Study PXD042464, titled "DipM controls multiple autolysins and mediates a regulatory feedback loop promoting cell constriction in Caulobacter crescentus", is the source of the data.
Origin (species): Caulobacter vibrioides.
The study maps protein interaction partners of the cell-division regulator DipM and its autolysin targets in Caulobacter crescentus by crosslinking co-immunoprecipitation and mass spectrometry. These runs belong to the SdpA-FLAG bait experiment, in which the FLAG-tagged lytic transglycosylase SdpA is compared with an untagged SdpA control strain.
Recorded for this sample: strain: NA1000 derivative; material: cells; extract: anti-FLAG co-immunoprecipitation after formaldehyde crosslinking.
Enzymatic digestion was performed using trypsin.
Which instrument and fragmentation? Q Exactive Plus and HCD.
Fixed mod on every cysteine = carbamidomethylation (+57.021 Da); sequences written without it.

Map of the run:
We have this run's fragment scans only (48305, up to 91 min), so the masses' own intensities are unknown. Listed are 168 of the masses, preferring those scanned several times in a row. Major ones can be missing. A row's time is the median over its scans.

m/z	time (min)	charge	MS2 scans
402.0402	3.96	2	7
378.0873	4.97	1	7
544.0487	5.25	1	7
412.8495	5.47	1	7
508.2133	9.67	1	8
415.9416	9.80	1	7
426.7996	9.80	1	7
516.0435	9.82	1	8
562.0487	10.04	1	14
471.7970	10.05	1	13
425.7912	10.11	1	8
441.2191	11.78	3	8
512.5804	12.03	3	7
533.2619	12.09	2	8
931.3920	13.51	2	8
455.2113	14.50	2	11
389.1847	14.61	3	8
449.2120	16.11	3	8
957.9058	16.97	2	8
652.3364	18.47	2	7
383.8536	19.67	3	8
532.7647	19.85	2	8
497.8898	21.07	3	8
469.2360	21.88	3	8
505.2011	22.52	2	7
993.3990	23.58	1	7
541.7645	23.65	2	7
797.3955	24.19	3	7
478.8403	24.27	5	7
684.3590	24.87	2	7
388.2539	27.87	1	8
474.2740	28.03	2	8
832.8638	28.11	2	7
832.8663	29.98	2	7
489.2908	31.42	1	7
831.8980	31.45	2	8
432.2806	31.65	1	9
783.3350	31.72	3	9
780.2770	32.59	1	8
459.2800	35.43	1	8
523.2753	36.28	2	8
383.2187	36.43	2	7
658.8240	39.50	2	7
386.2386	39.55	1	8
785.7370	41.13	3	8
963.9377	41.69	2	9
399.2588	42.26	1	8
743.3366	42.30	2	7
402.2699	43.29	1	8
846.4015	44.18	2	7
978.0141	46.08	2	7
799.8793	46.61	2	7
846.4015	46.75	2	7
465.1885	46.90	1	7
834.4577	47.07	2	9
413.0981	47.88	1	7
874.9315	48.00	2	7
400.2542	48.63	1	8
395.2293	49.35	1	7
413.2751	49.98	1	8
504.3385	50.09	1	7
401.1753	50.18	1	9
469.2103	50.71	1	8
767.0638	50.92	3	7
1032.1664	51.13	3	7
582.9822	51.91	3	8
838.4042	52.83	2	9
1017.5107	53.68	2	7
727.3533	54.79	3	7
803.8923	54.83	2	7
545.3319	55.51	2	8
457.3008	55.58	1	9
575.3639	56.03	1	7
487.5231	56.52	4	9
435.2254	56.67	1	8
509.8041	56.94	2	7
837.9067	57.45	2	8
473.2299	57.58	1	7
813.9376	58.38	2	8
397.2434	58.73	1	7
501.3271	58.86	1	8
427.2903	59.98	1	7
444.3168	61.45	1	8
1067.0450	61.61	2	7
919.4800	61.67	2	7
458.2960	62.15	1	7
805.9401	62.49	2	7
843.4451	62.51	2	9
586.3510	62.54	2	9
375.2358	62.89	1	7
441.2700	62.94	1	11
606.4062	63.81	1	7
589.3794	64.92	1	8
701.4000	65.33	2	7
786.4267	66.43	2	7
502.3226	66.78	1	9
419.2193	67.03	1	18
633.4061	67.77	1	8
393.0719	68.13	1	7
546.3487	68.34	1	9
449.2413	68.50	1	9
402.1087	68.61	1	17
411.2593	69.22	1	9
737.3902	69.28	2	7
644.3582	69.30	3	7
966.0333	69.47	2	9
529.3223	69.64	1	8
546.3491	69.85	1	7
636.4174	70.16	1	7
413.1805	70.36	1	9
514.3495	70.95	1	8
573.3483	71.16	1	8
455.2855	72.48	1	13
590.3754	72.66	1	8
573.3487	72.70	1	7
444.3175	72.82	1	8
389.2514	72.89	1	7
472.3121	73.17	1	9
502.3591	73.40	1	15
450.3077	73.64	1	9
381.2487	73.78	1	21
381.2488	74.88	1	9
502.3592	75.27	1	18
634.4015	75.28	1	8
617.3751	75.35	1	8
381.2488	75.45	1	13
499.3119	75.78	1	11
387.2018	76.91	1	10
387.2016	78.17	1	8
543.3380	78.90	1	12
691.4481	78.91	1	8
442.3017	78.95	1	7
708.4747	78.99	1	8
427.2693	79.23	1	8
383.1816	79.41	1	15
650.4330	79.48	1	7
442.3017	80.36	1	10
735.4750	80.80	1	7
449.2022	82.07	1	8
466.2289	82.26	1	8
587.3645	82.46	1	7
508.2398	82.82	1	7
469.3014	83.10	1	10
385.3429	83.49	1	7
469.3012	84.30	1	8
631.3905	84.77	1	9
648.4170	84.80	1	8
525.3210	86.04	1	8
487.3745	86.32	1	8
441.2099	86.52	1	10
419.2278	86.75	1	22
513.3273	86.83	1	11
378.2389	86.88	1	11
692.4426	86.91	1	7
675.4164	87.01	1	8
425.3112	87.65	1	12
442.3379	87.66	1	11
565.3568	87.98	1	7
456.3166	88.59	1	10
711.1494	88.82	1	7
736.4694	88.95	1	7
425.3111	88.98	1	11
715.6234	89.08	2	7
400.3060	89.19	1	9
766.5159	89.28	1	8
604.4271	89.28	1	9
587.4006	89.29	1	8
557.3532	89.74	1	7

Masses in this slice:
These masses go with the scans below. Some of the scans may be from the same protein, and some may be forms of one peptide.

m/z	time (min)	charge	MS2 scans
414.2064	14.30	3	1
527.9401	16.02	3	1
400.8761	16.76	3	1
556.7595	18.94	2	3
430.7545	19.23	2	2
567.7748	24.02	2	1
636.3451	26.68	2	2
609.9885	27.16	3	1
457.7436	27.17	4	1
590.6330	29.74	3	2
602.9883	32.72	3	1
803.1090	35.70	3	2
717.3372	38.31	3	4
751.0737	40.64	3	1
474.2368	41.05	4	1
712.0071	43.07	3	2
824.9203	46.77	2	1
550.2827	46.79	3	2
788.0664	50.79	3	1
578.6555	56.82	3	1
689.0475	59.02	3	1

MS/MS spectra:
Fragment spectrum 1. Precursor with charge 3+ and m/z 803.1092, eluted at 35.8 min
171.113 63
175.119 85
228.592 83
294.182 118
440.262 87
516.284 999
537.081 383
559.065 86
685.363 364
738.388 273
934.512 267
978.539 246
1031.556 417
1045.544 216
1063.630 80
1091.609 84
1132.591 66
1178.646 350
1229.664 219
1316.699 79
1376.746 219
Sequence: RVEQTAPPVISPTPPVPSNPPAR
ID confidence: fairly confident
Alternatives: n/a
Protein: TonB1 protein (tonB1, A0A0H3C912)
What each peak is: 516.284 is y10^2, 1031.556 is y10, 685.363 is b6, 1178.646 is b11, 738.388 is y7, 934.512 is y9, 978.539 is b9, 1229.664 is y12, 1376.746 is b13, 294.182 is int PPV, 440.262 is y4, 175.119 is y1, 1091.609 is b10, 1063.630 is a10, 1316.699 is y13, 1132.591 is y11

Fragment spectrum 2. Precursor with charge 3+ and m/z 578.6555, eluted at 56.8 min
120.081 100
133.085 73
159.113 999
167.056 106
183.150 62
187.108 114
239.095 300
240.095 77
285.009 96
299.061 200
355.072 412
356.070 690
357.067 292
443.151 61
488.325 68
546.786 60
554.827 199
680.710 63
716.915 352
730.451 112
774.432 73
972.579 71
Sequence: SVDPLNHLQLELLSR
ID confidence: fairly confident
Alternatives: n/a
Protein: Phosphoenolpyruvate carboxylase (ppc, Q9A871)
What each peak is: 159.113 is a2, 716.915 is y12^2, 554.827 is y9^2, 187.108 is b2, 730.451 is y6, 774.432 is y13^2, 488.325 is y4

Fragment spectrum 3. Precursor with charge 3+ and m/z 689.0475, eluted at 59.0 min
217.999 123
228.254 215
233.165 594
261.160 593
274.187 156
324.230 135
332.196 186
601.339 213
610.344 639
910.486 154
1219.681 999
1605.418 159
Sequence: IFAAMNVVPVLTAHPTEVR
ID confidence: fairly confident
Alternatives: n/a
Protein: Phosphoenolpyruvate carboxylase (ppc, Q9A871)
What each peak is: 1219.681 is y11, 610.344 is y11^2, 233.165 is a2, 261.160 is b2, 332.196 is b3, 274.187 is y2

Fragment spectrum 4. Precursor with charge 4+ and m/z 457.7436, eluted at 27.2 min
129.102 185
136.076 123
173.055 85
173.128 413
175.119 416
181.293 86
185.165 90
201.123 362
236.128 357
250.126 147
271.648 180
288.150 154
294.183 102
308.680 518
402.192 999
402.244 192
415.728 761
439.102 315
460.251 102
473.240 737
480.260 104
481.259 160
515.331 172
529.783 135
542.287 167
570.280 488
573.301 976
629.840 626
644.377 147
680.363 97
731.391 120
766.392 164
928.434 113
Sequence: MRNPALSIDVDRPTSR
ID confidence: confident
Alternatives: n/a
Protein: Phosphoenolpyruvate carboxylase (ppc, Q9A871)
What each peak is: 402.192 is b3, 573.301 is y10^2, 415.728 is y7^2, 473.240 is y8^2, 629.840 is y11^2, 308.680 is y5^2, 570.280 is b5, 175.119 is y1, 173.128 is int LS-CO, 201.123 is int LS, 542.287 is a5, 288.150 is b2, 250.126 is b4^2, 529.783 is y9^2, 460.251 is y4

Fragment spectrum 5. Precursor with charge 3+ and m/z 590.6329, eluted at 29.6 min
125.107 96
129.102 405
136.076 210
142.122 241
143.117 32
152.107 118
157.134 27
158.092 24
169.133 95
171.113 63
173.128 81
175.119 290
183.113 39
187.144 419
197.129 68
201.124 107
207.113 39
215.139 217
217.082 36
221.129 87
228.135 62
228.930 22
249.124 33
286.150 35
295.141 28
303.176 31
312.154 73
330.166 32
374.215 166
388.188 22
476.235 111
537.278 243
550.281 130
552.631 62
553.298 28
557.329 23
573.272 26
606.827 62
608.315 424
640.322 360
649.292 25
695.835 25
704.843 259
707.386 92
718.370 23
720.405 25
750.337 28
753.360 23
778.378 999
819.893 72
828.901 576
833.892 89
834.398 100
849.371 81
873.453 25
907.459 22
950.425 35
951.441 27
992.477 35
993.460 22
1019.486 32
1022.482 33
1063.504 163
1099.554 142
Sequence: LTFETRDEAVAYAQR
ID confidence: confident
Alternatives: n/a
Protein: Electron transport complex I subunit, NADH-ubiquinone oxidoreductase (CCNA_01453, A0A0H3C847)
What each peak is: 778.378 is y13^2, 828.901 is y14^2, 608.315 is y5, 187.144 is a2, 640.322 is y11^2, 175.119 is y1, 704.843 is y12^2, 537.278 is y4, 215.139 is b2, 136.076 is imm(Y), 374.215 is y3, 1063.504 is b9, 707.386 is y6, 221.129 is int TF-CO, 819.893 is y14-H2O^2, 197.129 is b2-H2O, 171.113 is int AV, 286.150 is y2-NH3, 249.124 is int TF, 1022.482 is y9, 143.117 is int AV-CO, 303.176 is y2, 573.272 is b10-NH3^2, 695.835 is y12-H2O^2, 158.092 is y1-NH3, 907.459 is y8

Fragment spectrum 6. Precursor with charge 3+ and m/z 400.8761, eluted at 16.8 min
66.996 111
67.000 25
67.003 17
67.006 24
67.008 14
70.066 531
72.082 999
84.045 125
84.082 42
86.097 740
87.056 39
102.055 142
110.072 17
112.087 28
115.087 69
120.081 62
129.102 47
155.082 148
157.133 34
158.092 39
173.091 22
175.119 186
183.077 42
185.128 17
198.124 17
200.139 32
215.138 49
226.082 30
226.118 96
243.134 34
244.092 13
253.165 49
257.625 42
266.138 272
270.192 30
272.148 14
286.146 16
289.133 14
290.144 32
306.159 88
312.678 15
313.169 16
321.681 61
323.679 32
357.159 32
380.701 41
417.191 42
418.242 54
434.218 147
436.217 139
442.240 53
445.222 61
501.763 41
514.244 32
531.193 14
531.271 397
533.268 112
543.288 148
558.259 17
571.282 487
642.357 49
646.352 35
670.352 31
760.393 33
Sequence: LRDGEVPQMR
ID confidence: confident
Alternatives: n/a
Protein: Sulfate adenylyltransferase subunit 2 (cysD, Q9A881)
What each peak is: 72.082 is imm(V), 86.097 is imm(L/I), 70.066 is imm(P), 571.282 is b5, 531.271 is y4, 266.138 is y4^2, 175.119 is y1, 543.288 is a5, 434.218 is y3, 102.055 is imm(E), 84.045 is imm(E-H2O), 226.118 is int PQ, 306.159 is y2, 442.240 is b4, 642.357 is a6, 253.165 is b2-NH3, 257.625 is y4-NH3^2, 417.191 is y3-NH3, 158.092 is y1-NH3, 357.159 is int PQM, 514.244 is y4-NH3, 670.352 is b6, 270.192 is b2, 112.087 is imm(R-NH3), 198.124 is int PQ-CO, 286.146 is b5^2, 289.133 is y2-NH3
Probably mixed in: EALENLDKDR [z=3] - 290.144 is y2, 418.242 is y3, 533.268 is y4, 646.352 is y5, 760.393 is y6

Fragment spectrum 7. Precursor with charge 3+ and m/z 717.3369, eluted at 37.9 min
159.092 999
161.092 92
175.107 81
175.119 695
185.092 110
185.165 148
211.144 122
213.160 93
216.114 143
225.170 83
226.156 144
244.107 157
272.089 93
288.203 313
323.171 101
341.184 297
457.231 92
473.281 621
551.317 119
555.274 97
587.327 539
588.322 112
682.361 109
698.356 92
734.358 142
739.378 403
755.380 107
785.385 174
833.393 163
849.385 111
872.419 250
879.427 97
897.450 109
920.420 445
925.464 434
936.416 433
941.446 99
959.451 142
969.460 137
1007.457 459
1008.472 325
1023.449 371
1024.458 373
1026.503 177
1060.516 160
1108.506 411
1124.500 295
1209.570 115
Sequence: KPDPLMGWTTSSDM[+15.9949]NGQIR
ID confidence: confident
Alternatives: n/a
Protein: Electron transport complex I subunit, NADH-ubiquinone oxidoreductase (CCNA_01453, A0A0H3C847)
What each peak is: 159.092 is imm(W), 175.119 is y1, 473.281 is y4, 587.327 is y5, 925.464 is b8, 936.416 is y8, 739.378 is b7, 1024.458 is y9 isotope, 1023.449 is y9, 288.203 is y2, 341.184 is b3, 1124.500 is y10, 872.419 is y8-CH4SO, 1026.503 is b9, 785.385 is y7-CH4SO, 244.107 is int GW, 226.156 is b2, 216.114 is int GW-CO, 734.358 is y6, 959.451 is y9-CH4SO, 211.144 is int PL, 551.317 is b5, 849.385 is y7, 682.361 is b6, 323.171 is b3-H2O, 555.274 is b10-H2O^2

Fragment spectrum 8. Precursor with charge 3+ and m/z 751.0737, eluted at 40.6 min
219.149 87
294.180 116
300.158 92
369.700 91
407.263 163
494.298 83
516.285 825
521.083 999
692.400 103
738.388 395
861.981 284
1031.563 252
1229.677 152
Against scan 1, this peptide measures about 156.11 Da lighter. Recurring here: scan 1's y7, y10 and y10^2.
Sequence: VEQTAPPVISPTPPVPSNPPAR
ID confidence: tentative
Alternatives: n/a
Protein: TonB1 protein (tonB1, A0A0H3C912), if the peptide is right
What each peak is: 516.285 is y10^2, 738.388 is y7, 861.981 is y17^2, 1031.563 is y10, 407.263 is int PPVI, 294.180 is int PPV, 369.700 is y7^2, 494.298 is int PPVIS

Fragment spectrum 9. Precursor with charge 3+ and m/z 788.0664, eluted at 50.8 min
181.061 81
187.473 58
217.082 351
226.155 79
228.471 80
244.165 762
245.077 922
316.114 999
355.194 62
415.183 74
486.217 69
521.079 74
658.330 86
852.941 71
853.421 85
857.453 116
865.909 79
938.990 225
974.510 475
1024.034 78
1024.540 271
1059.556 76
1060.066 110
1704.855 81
Sequence: DEAVAYAQRHEIAFQLFEPK
ID confidence: fairly confident
Alternatives: n/a
Protein: Electron transport complex I subunit, NADH-ubiquinone oxidoreductase (CCNA_01453, A0A0H3C847)
What each peak is: 316.114 is b3, 245.077 is b2, 244.165 is y2, 974.510 is y16^2, 217.082 is a2, 938.990 is y15^2, 857.453 is y14^2, 1060.066 is y18^2 isotope, 226.155 is y2-H2O, 1024.034 is y17^2, 1059.556 is y18^2, 415.183 is b4, 486.217 is b5, 355.194 is y3-H2O

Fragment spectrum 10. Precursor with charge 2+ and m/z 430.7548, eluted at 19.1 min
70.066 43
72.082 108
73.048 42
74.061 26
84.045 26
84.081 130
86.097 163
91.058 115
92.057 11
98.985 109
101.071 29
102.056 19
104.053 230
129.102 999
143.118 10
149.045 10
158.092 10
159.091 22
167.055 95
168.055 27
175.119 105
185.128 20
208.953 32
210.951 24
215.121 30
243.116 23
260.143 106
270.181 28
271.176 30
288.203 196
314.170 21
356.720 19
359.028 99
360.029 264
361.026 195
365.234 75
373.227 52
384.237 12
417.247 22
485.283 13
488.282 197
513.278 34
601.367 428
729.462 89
Sequence: MKIAEIR
ID confidence: confident
Alternatives: n/a
Protein: Large ribosomal subunit protein uL29 (rpmC, B8H4E2)
What each peak is: 601.367 is y5, 104.053 is imm(M), 488.282 is y4, 288.203 is y2, 86.097 is imm(L/I), 84.081 is imm(K-NH3), 260.143 is b2, 175.119 is y1, 729.462 is y6, 365.234 is y6^2, 373.227 is b3, 271.176 is y2-NH3, 84.045 is imm(E-H2O), 243.116 is b2-NH3, 417.247 is y3, 314.170 is int IAE, 185.128 is int IA, 102.056 is imm(E), 356.720 is y6-NH3^2, 158.092 is y1-NH3

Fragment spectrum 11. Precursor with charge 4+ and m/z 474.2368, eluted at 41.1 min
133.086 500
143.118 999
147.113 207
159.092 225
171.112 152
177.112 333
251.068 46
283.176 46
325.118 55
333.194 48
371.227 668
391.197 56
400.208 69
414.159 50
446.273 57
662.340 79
Sequence: GINPFDHGSAVHTDLWK
ID confidence: fairly confident
Alternatives: n/a
Protein: Sulfate adenylyltransferase subunit 2 (cysD, Q9A881)
What each peak is: 143.118 is a2, 159.092 is imm(W), 147.113 is y1, 171.112 is b2, 662.340 is y5, 400.208 is y6^2, 446.273 is y3, 391.197 is y6-H2O^2, 333.194 is y2

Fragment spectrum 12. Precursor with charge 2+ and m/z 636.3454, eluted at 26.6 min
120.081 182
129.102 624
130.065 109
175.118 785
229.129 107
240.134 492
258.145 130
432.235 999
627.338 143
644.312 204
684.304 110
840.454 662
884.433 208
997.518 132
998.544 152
Sequence: ASVITRPDWAR
ID confidence: fairly confident
Alternatives: n/a
Protein: TonB1 protein (tonB1, A0A0H3C912)
What each peak is: 432.235 is y3, 175.118 is y1, 840.454 is b8, 240.134 is b3-H2O, 884.433 is y7-NH3, 644.312 is y5, 627.338 is precursor-H2O^2, 997.518 is y8-NH3, 258.145 is b3, 229.129 is y2-NH3

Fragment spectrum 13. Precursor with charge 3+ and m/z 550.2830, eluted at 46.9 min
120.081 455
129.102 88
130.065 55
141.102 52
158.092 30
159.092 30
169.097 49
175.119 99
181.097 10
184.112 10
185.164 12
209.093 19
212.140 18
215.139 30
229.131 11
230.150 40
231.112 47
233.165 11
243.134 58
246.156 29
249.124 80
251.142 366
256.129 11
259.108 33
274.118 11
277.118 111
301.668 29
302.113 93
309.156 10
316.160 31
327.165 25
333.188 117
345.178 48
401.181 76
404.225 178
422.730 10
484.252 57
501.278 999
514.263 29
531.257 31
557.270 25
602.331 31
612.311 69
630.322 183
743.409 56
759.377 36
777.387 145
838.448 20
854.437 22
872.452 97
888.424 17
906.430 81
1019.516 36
Sequence: TKDWVLEFEPASAR
ID confidence: confident
Alternatives: n/a
Protein: Electron transport complex I subunit, NADH-ubiquinone oxidoreductase (CCNA_01453, A0A0H3C847)
What each peak is: 501.278 is y5, 120.081 is imm(F), 251.142 is y5^2, 630.322 is b5, 404.225 is y4, 777.387 is y7, 333.188 is y3, 277.118 is int EF, 175.119 is y1, 872.452 is b7, 302.113 is int DW, 906.430 is y8, 249.124 is int EF-CO, 401.181 is int DWV, 612.311 is b5-H2O, 243.134 is int LE, 484.252 is y5-NH3, 743.409 is b6, 141.102 is int PA-CO, 169.097 is int PA, 345.178 is b3, 230.150 is b2, 1019.516 is b8, 759.377 is y7-H2O, 259.108 is int EF-H2O, 316.160 is y3-NH3, 602.331 is a5, 531.257 is b4, 159.092 is imm(W), 215.139 is int LE-CO, 158.092 is y1-NH3, 514.263 is int DWVL, 246.156 is y2, 327.165 is b3-H2O, 854.437 is b7-H2O, 212.140 is b2-H2O, 888.424 is y8-H2O, 274.118 is int DW-CO, 256.129 is int PAS, 229.131 is y2-NH3

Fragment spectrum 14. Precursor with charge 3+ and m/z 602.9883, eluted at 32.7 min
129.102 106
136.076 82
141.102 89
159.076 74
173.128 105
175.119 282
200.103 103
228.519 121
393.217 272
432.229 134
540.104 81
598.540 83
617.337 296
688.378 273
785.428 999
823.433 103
Sequence: GGGPAAEAVLAQPAGTVQGR
ID confidence: fairly confident
Alternatives: n/a
Protein: Phosphoenolpyruvate carboxylase (ppc, Q9A871)
What each peak is: 785.428 is y8, 617.337 is y6, 175.119 is y1, 688.378 is y7, 393.217 is y8^2, 200.103 is int AQ, 823.433 is b10, 159.076 is int GT

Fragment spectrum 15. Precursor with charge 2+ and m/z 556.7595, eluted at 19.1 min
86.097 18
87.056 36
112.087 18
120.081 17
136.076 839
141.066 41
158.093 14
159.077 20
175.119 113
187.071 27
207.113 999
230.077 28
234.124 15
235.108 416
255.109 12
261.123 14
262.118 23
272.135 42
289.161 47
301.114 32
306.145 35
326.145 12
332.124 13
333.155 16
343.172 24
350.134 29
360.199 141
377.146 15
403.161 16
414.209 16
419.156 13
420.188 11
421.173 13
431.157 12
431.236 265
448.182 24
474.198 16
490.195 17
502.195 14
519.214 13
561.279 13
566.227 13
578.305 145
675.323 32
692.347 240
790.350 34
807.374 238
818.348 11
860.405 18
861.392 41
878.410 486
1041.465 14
Sequence: AYADNFAANR
ID confidence: confident
Alternatives: n/a
Protein: Electron transport complex I subunit, NADH-ubiquinone oxidoreductase (CCNA_01453, A0A0H3C847)
What each peak is: 207.113 is a2, 136.076 is imm(Y), 878.410 is y8, 235.108 is b2, 431.236 is y4, 692.347 is y6, 807.374 is y7, 578.305 is y5, 360.199 is y3, 175.119 is y1, 289.161 is y2, 272.135 is y2-NH3, 861.392 is y8-NH3, 87.056 is imm(N), 306.145 is b3, 790.350 is y7-NH3, 675.323 is y6-NH3, 301.114 is int ADN, 350.134 is int YAD, 230.077 is int DN, 187.071 is int AD, 343.172 is y3-NH3, 448.182 is int ADNF, 262.118 is int NF, 159.077 is int AD-CO, 112.087 is imm(R-NH3), 860.405 is y8-H2O, 120.081 is imm(F), 333.155 is int NFA, 403.161 is b4-H2O, 414.209 is y4-NH3, 377.146 is int DNF, 234.124 is int NF-CO, 1041.465 is y9, 158.093 is y1-NH3, 561.279 is y5-NH3, 421.173 is b4

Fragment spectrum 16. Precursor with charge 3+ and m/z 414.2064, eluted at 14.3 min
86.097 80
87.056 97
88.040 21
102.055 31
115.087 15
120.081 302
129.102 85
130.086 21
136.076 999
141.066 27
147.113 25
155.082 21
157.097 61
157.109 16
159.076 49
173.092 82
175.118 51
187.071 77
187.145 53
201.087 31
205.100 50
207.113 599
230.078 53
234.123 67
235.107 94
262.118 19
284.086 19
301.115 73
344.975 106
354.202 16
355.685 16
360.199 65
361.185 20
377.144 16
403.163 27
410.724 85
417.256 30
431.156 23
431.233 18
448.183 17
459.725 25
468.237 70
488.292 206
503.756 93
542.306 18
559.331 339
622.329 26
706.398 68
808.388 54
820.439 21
Compared with scan 15, the neutral mass is about 128.09 Da heavier. Shared peaks include scan 15's b2. Moved by the same mass: scan 15's y2 to 417.256 (y3 here), y3 to 488.292 (y4 here), y4 to 559.331 (y5 here), y5 to 706.398 (y6 here), y6 to 820.439 (y7 here).
Sequence: AYADNFAANRK
ID confidence: confident
Alternatives: n/a
Protein: Electron transport complex I subunit, NADH-ubiquinone oxidoreductase (CCNA_01453, A0A0H3C847)
What each peak is: 136.076 is imm(Y), 207.113 is a2, 559.331 is y5, 120.081 is imm(F), 488.292 is y4, 87.056 is imm(N), 235.107 is b2, 503.756 is y9^2, 129.102 is y1-H2O, 410.724 is y7^2, 187.071 is int AD, 301.115 is int ADN, 468.237 is y8^2, 706.398 is y6, 234.123 is int NF-CO, 230.078 is int DN, 159.076 is int AD-CO, 417.256 is y3, 403.163 is b4-H2O, 147.113 is y1, 459.725 is y8-NH3^2, 88.040 is imm(D), 820.439 is y7, 130.086 is y1-NH3, 262.118 is int NF, 542.306 is y5-NH3, 448.183 is int ADNF, 377.144 is int DNF

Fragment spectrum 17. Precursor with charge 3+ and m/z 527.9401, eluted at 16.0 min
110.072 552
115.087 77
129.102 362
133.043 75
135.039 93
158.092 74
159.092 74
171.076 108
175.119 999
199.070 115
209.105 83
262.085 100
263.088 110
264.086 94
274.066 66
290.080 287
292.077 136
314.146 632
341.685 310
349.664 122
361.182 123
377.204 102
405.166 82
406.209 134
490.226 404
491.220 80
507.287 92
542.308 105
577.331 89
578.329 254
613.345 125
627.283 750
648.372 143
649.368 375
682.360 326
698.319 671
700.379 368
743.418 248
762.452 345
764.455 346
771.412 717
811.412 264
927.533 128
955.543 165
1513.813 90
Sequence: RGVATGASALAHEADR
ID confidence: confident
Alternatives: n/a
Protein: Phosphoenolpyruvate carboxylase (ppc, Q9A871)
What each peak is: 175.119 is y1, 627.283 is y5, 771.412 is b9, 698.319 is y6, 314.146 is y5^2, 110.072 is imm(H), 490.226 is y4, 700.379 is b8, 682.360 is b8-H2O, 341.685 is b8-H2O^2, 811.412 is y7, 743.418 is a9, 955.543 is b11, 406.209 is y7^2, 927.533 is a11, 613.345 is b7, 361.182 is y3, 349.664 is y6^2, 542.308 is b6, 377.204 is b9-H2O^2, 209.105 is int AH, 158.092 is y1-NH3

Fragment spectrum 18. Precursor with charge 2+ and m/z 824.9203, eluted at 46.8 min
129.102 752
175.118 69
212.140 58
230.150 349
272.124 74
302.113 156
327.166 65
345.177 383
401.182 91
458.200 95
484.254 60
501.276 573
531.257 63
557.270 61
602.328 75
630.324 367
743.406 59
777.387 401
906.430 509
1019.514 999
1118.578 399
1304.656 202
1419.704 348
The same neutral mass as scan 13, in a different charge state and at about the same time. The peaks in common include that scan's b4, b5, b6, b8, y1, y5, y7 and y8.
Sequence: TKDWVLEFEPASAR
ID confidence: confident
Alternatives: n/a
Protein: Electron transport complex I subunit, NADH-ubiquinone oxidoreductase (CCNA_01453, A0A0H3C847)
What each peak is: 1019.514 is b8, 501.276 is y5, 906.430 is y8, 777.387 is y7, 1118.578 is y10, 345.177 is b3, 630.324 is b5, 230.150 is b2, 1304.656 is y11, 302.113 is int DW, 401.182 is int DWV, 602.328 is a5, 175.118 is y1, 327.166 is b3-H2O, 531.257 is b4, 484.254 is y5-NH3, 743.406 is b6, 212.140 is b2-H2O

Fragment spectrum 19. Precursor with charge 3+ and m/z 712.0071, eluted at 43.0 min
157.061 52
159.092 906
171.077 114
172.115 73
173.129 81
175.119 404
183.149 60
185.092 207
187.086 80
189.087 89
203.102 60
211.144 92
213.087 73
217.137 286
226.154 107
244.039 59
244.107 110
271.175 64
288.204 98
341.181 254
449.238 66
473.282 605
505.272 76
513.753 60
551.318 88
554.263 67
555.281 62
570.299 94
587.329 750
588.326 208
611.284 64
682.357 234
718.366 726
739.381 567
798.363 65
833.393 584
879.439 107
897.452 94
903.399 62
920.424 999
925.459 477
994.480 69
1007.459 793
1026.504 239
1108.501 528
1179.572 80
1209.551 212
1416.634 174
Compared with scan 7, this peptide measures about 15.99 Da lighter. Shared peaks include that scan's b6, b7, b8, b9, y1, y2, y4 and y5. Shifted by that mass: scan 7's y6 to 718.366, y7 to 833.393, y8 to 920.424, y9 to 1007.459, y10 to 1108.501.
Sequence: KPDPLMGWTTSSDMNGQIR
ID confidence: confident
Alternatives: n/a
Protein: Electron transport complex I subunit, NADH-ubiquinone oxidoreductase (CCNA_01453, A0A0H3C847)
What each peak is: 920.424 is y8, 159.092 is imm(W), 1007.459 is y9, 587.329 is y5, 718.366 is y6, 473.282 is y4, 833.393 is y7, 739.381 is b7, 1108.501 is y10, 925.459 is b8, 175.119 is y1, 341.181 is b3, 1026.504 is b9, 682.357 is b6, 1209.551 is y11, 185.092 is int PD-CO, 1416.634 is b13, 171.077 is int TS-H2O, 244.107 is int GW, 226.154 is b2, 288.204 is y2, 570.299 is y5-NH3, 211.144 is int PL, 189.087 is int TS, 551.318 is b5, 213.087 is int PD, 554.263 is int PDPLM, 271.175 is y2-NH3, 611.284 is int PDPLMG, 555.281 is b10-H2O^2, 903.399 is y8-NH3, 203.102 is int TT, 513.753 is b9^2, 183.149 is int PL-CO

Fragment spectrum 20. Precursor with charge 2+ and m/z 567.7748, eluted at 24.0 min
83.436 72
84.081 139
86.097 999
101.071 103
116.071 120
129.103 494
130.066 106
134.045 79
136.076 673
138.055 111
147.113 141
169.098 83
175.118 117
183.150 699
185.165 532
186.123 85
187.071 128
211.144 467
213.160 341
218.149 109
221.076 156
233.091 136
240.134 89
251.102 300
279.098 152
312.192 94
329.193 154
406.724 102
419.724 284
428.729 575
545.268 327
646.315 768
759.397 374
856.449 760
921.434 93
Sequence: YDPLTSEGPR
ID confidence: confident
Alternatives: n/a
Protein: TonB1 protein (tonB1, A0A0H3C912)
What each peak is: 86.097 is imm(L/I), 646.315 is y6, 856.449 is y8, 183.150 is int PL-CO, 136.076 is imm(Y), 428.729 is y8^2, 211.144 is int PL, 759.397 is y7, 545.268 is y5, 251.102 is a2, 419.724 is y8-H2O^2, 329.193 is y3, 279.098 is b2, 187.071 is int EG, 175.118 is y1, 312.192 is int PLT

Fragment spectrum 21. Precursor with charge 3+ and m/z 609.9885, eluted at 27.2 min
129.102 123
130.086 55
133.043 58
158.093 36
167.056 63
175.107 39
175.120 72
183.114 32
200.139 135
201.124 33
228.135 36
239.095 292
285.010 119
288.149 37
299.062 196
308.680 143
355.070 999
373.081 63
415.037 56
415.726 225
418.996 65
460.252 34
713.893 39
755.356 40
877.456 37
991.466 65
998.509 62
The same neutral mass as scan 4, at another charge and at about the same time. Shared peaks include that scan's b2, y1, y4, y5^2 and y7^2.
Sequence: MRNPALSIDVDRPTSR
ID confidence: fairly confident
Alternatives: n/a
Protein: Phosphoenolpyruvate carboxylase (ppc, Q9A871)
What each peak is: 415.726 is y7^2, 308.680 is y5^2, 175.120 is y1, 998.509 is b9, 713.893 is y13^2, 288.149 is b2, 158.093 is y1-NH3, 460.252 is y4

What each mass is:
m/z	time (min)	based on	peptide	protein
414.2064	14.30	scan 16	AYADNFAANRK	Electron transport complex I subunit, NADH-ubiquinone oxidoreductase (A0A0H3C847)
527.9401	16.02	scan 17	RGVATGASALAHEADR	ppc
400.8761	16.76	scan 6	LRDGEVPQMR	cysD
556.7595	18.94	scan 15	AYADNFAANR	Electron transport complex I subunit, NADH-ubiquinone oxidoreductase (A0A0H3C847)
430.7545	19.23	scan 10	MKIAEIR	rpmC
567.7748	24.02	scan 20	YDPLTSEGPR	tonB1
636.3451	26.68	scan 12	ASVITRPDWAR	tonB1
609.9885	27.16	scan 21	MRNPALSIDVDRPTSR	ppc
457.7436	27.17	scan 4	MRNPALSIDVDRPTSR	ppc
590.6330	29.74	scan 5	LTFETRDEAVAYAQR	Electron transport complex I subunit, NADH-ubiquinone oxidoreductase (A0A0H3C847)
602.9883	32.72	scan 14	GGGPAAEAVLAQPAGTVQGR	ppc
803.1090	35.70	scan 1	RVEQTAPPVISPTPPVPSNPPAR	tonB1
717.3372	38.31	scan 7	KPDPLMGWTTSSDM[+15.9949]NGQIR	Electron transport complex I subunit, NADH-ubiquinone oxidoreductase (A0A0H3C847)
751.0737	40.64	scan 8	VEQTAPPVISPTPPVPSNPPAR (uncertain)	tonB1, if the peptide is right
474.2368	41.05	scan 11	GINPFDHGSAVHTDLWK	cysD
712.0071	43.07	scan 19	KPDPLMGWTTSSDMNGQIR	Electron transport complex I subunit, NADH-ubiquinone oxidoreductase (A0A0H3C847)
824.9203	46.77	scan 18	TKDWVLEFEPASAR	Electron transport complex I subunit, NADH-ubiquinone oxidoreductase (A0A0H3C847)
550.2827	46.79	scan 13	TKDWVLEFEPASAR	Electron transport complex I subunit, NADH-ubiquinone oxidoreductase (A0A0H3C847)
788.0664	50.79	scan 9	DEAVAYAQRHEIAFQLFEPK	Electron transport complex I subunit, NADH-ubiquinone oxidoreductase (A0A0H3C847)
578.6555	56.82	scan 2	SVDPLNHLQLELLSR	ppc
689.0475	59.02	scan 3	IFAAMNVVPVLTAHPTEVR	ppc

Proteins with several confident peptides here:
- Scans 1, 12 and 20: 3 peptides of TonB1 protein (tonB1, A0A0H3C912). These scans cover residues 12-21 and 121-154 of its 243 residues. Scan 8 may belong here too.
- Scans 2, 3, 4, 14, 17 and 21: 5 peptides of Phosphoenolpyruvate carboxylase (ppc, Q9A871). These scans cover residues 1-16, 138-156, 587-602, 620-639 and 866-880 of its 909 residues.
- Scans 5, 7, 9, 13, 15, 16, 18 and 19: 6 peptides of Electron transport complex I subunit, NADH-ubiquinone oxidoreductase (CCNA_01453, A0A0H3C847). These scans cover residues 20-78 and 86-96 of its 101 residues.
- Scans 6 and 11: 2 peptides of Sulfate adenylyltransferase subunit 2 (cysD, Q9A881). These scans cover residues 108-124 and 242-251 of its 311 residues.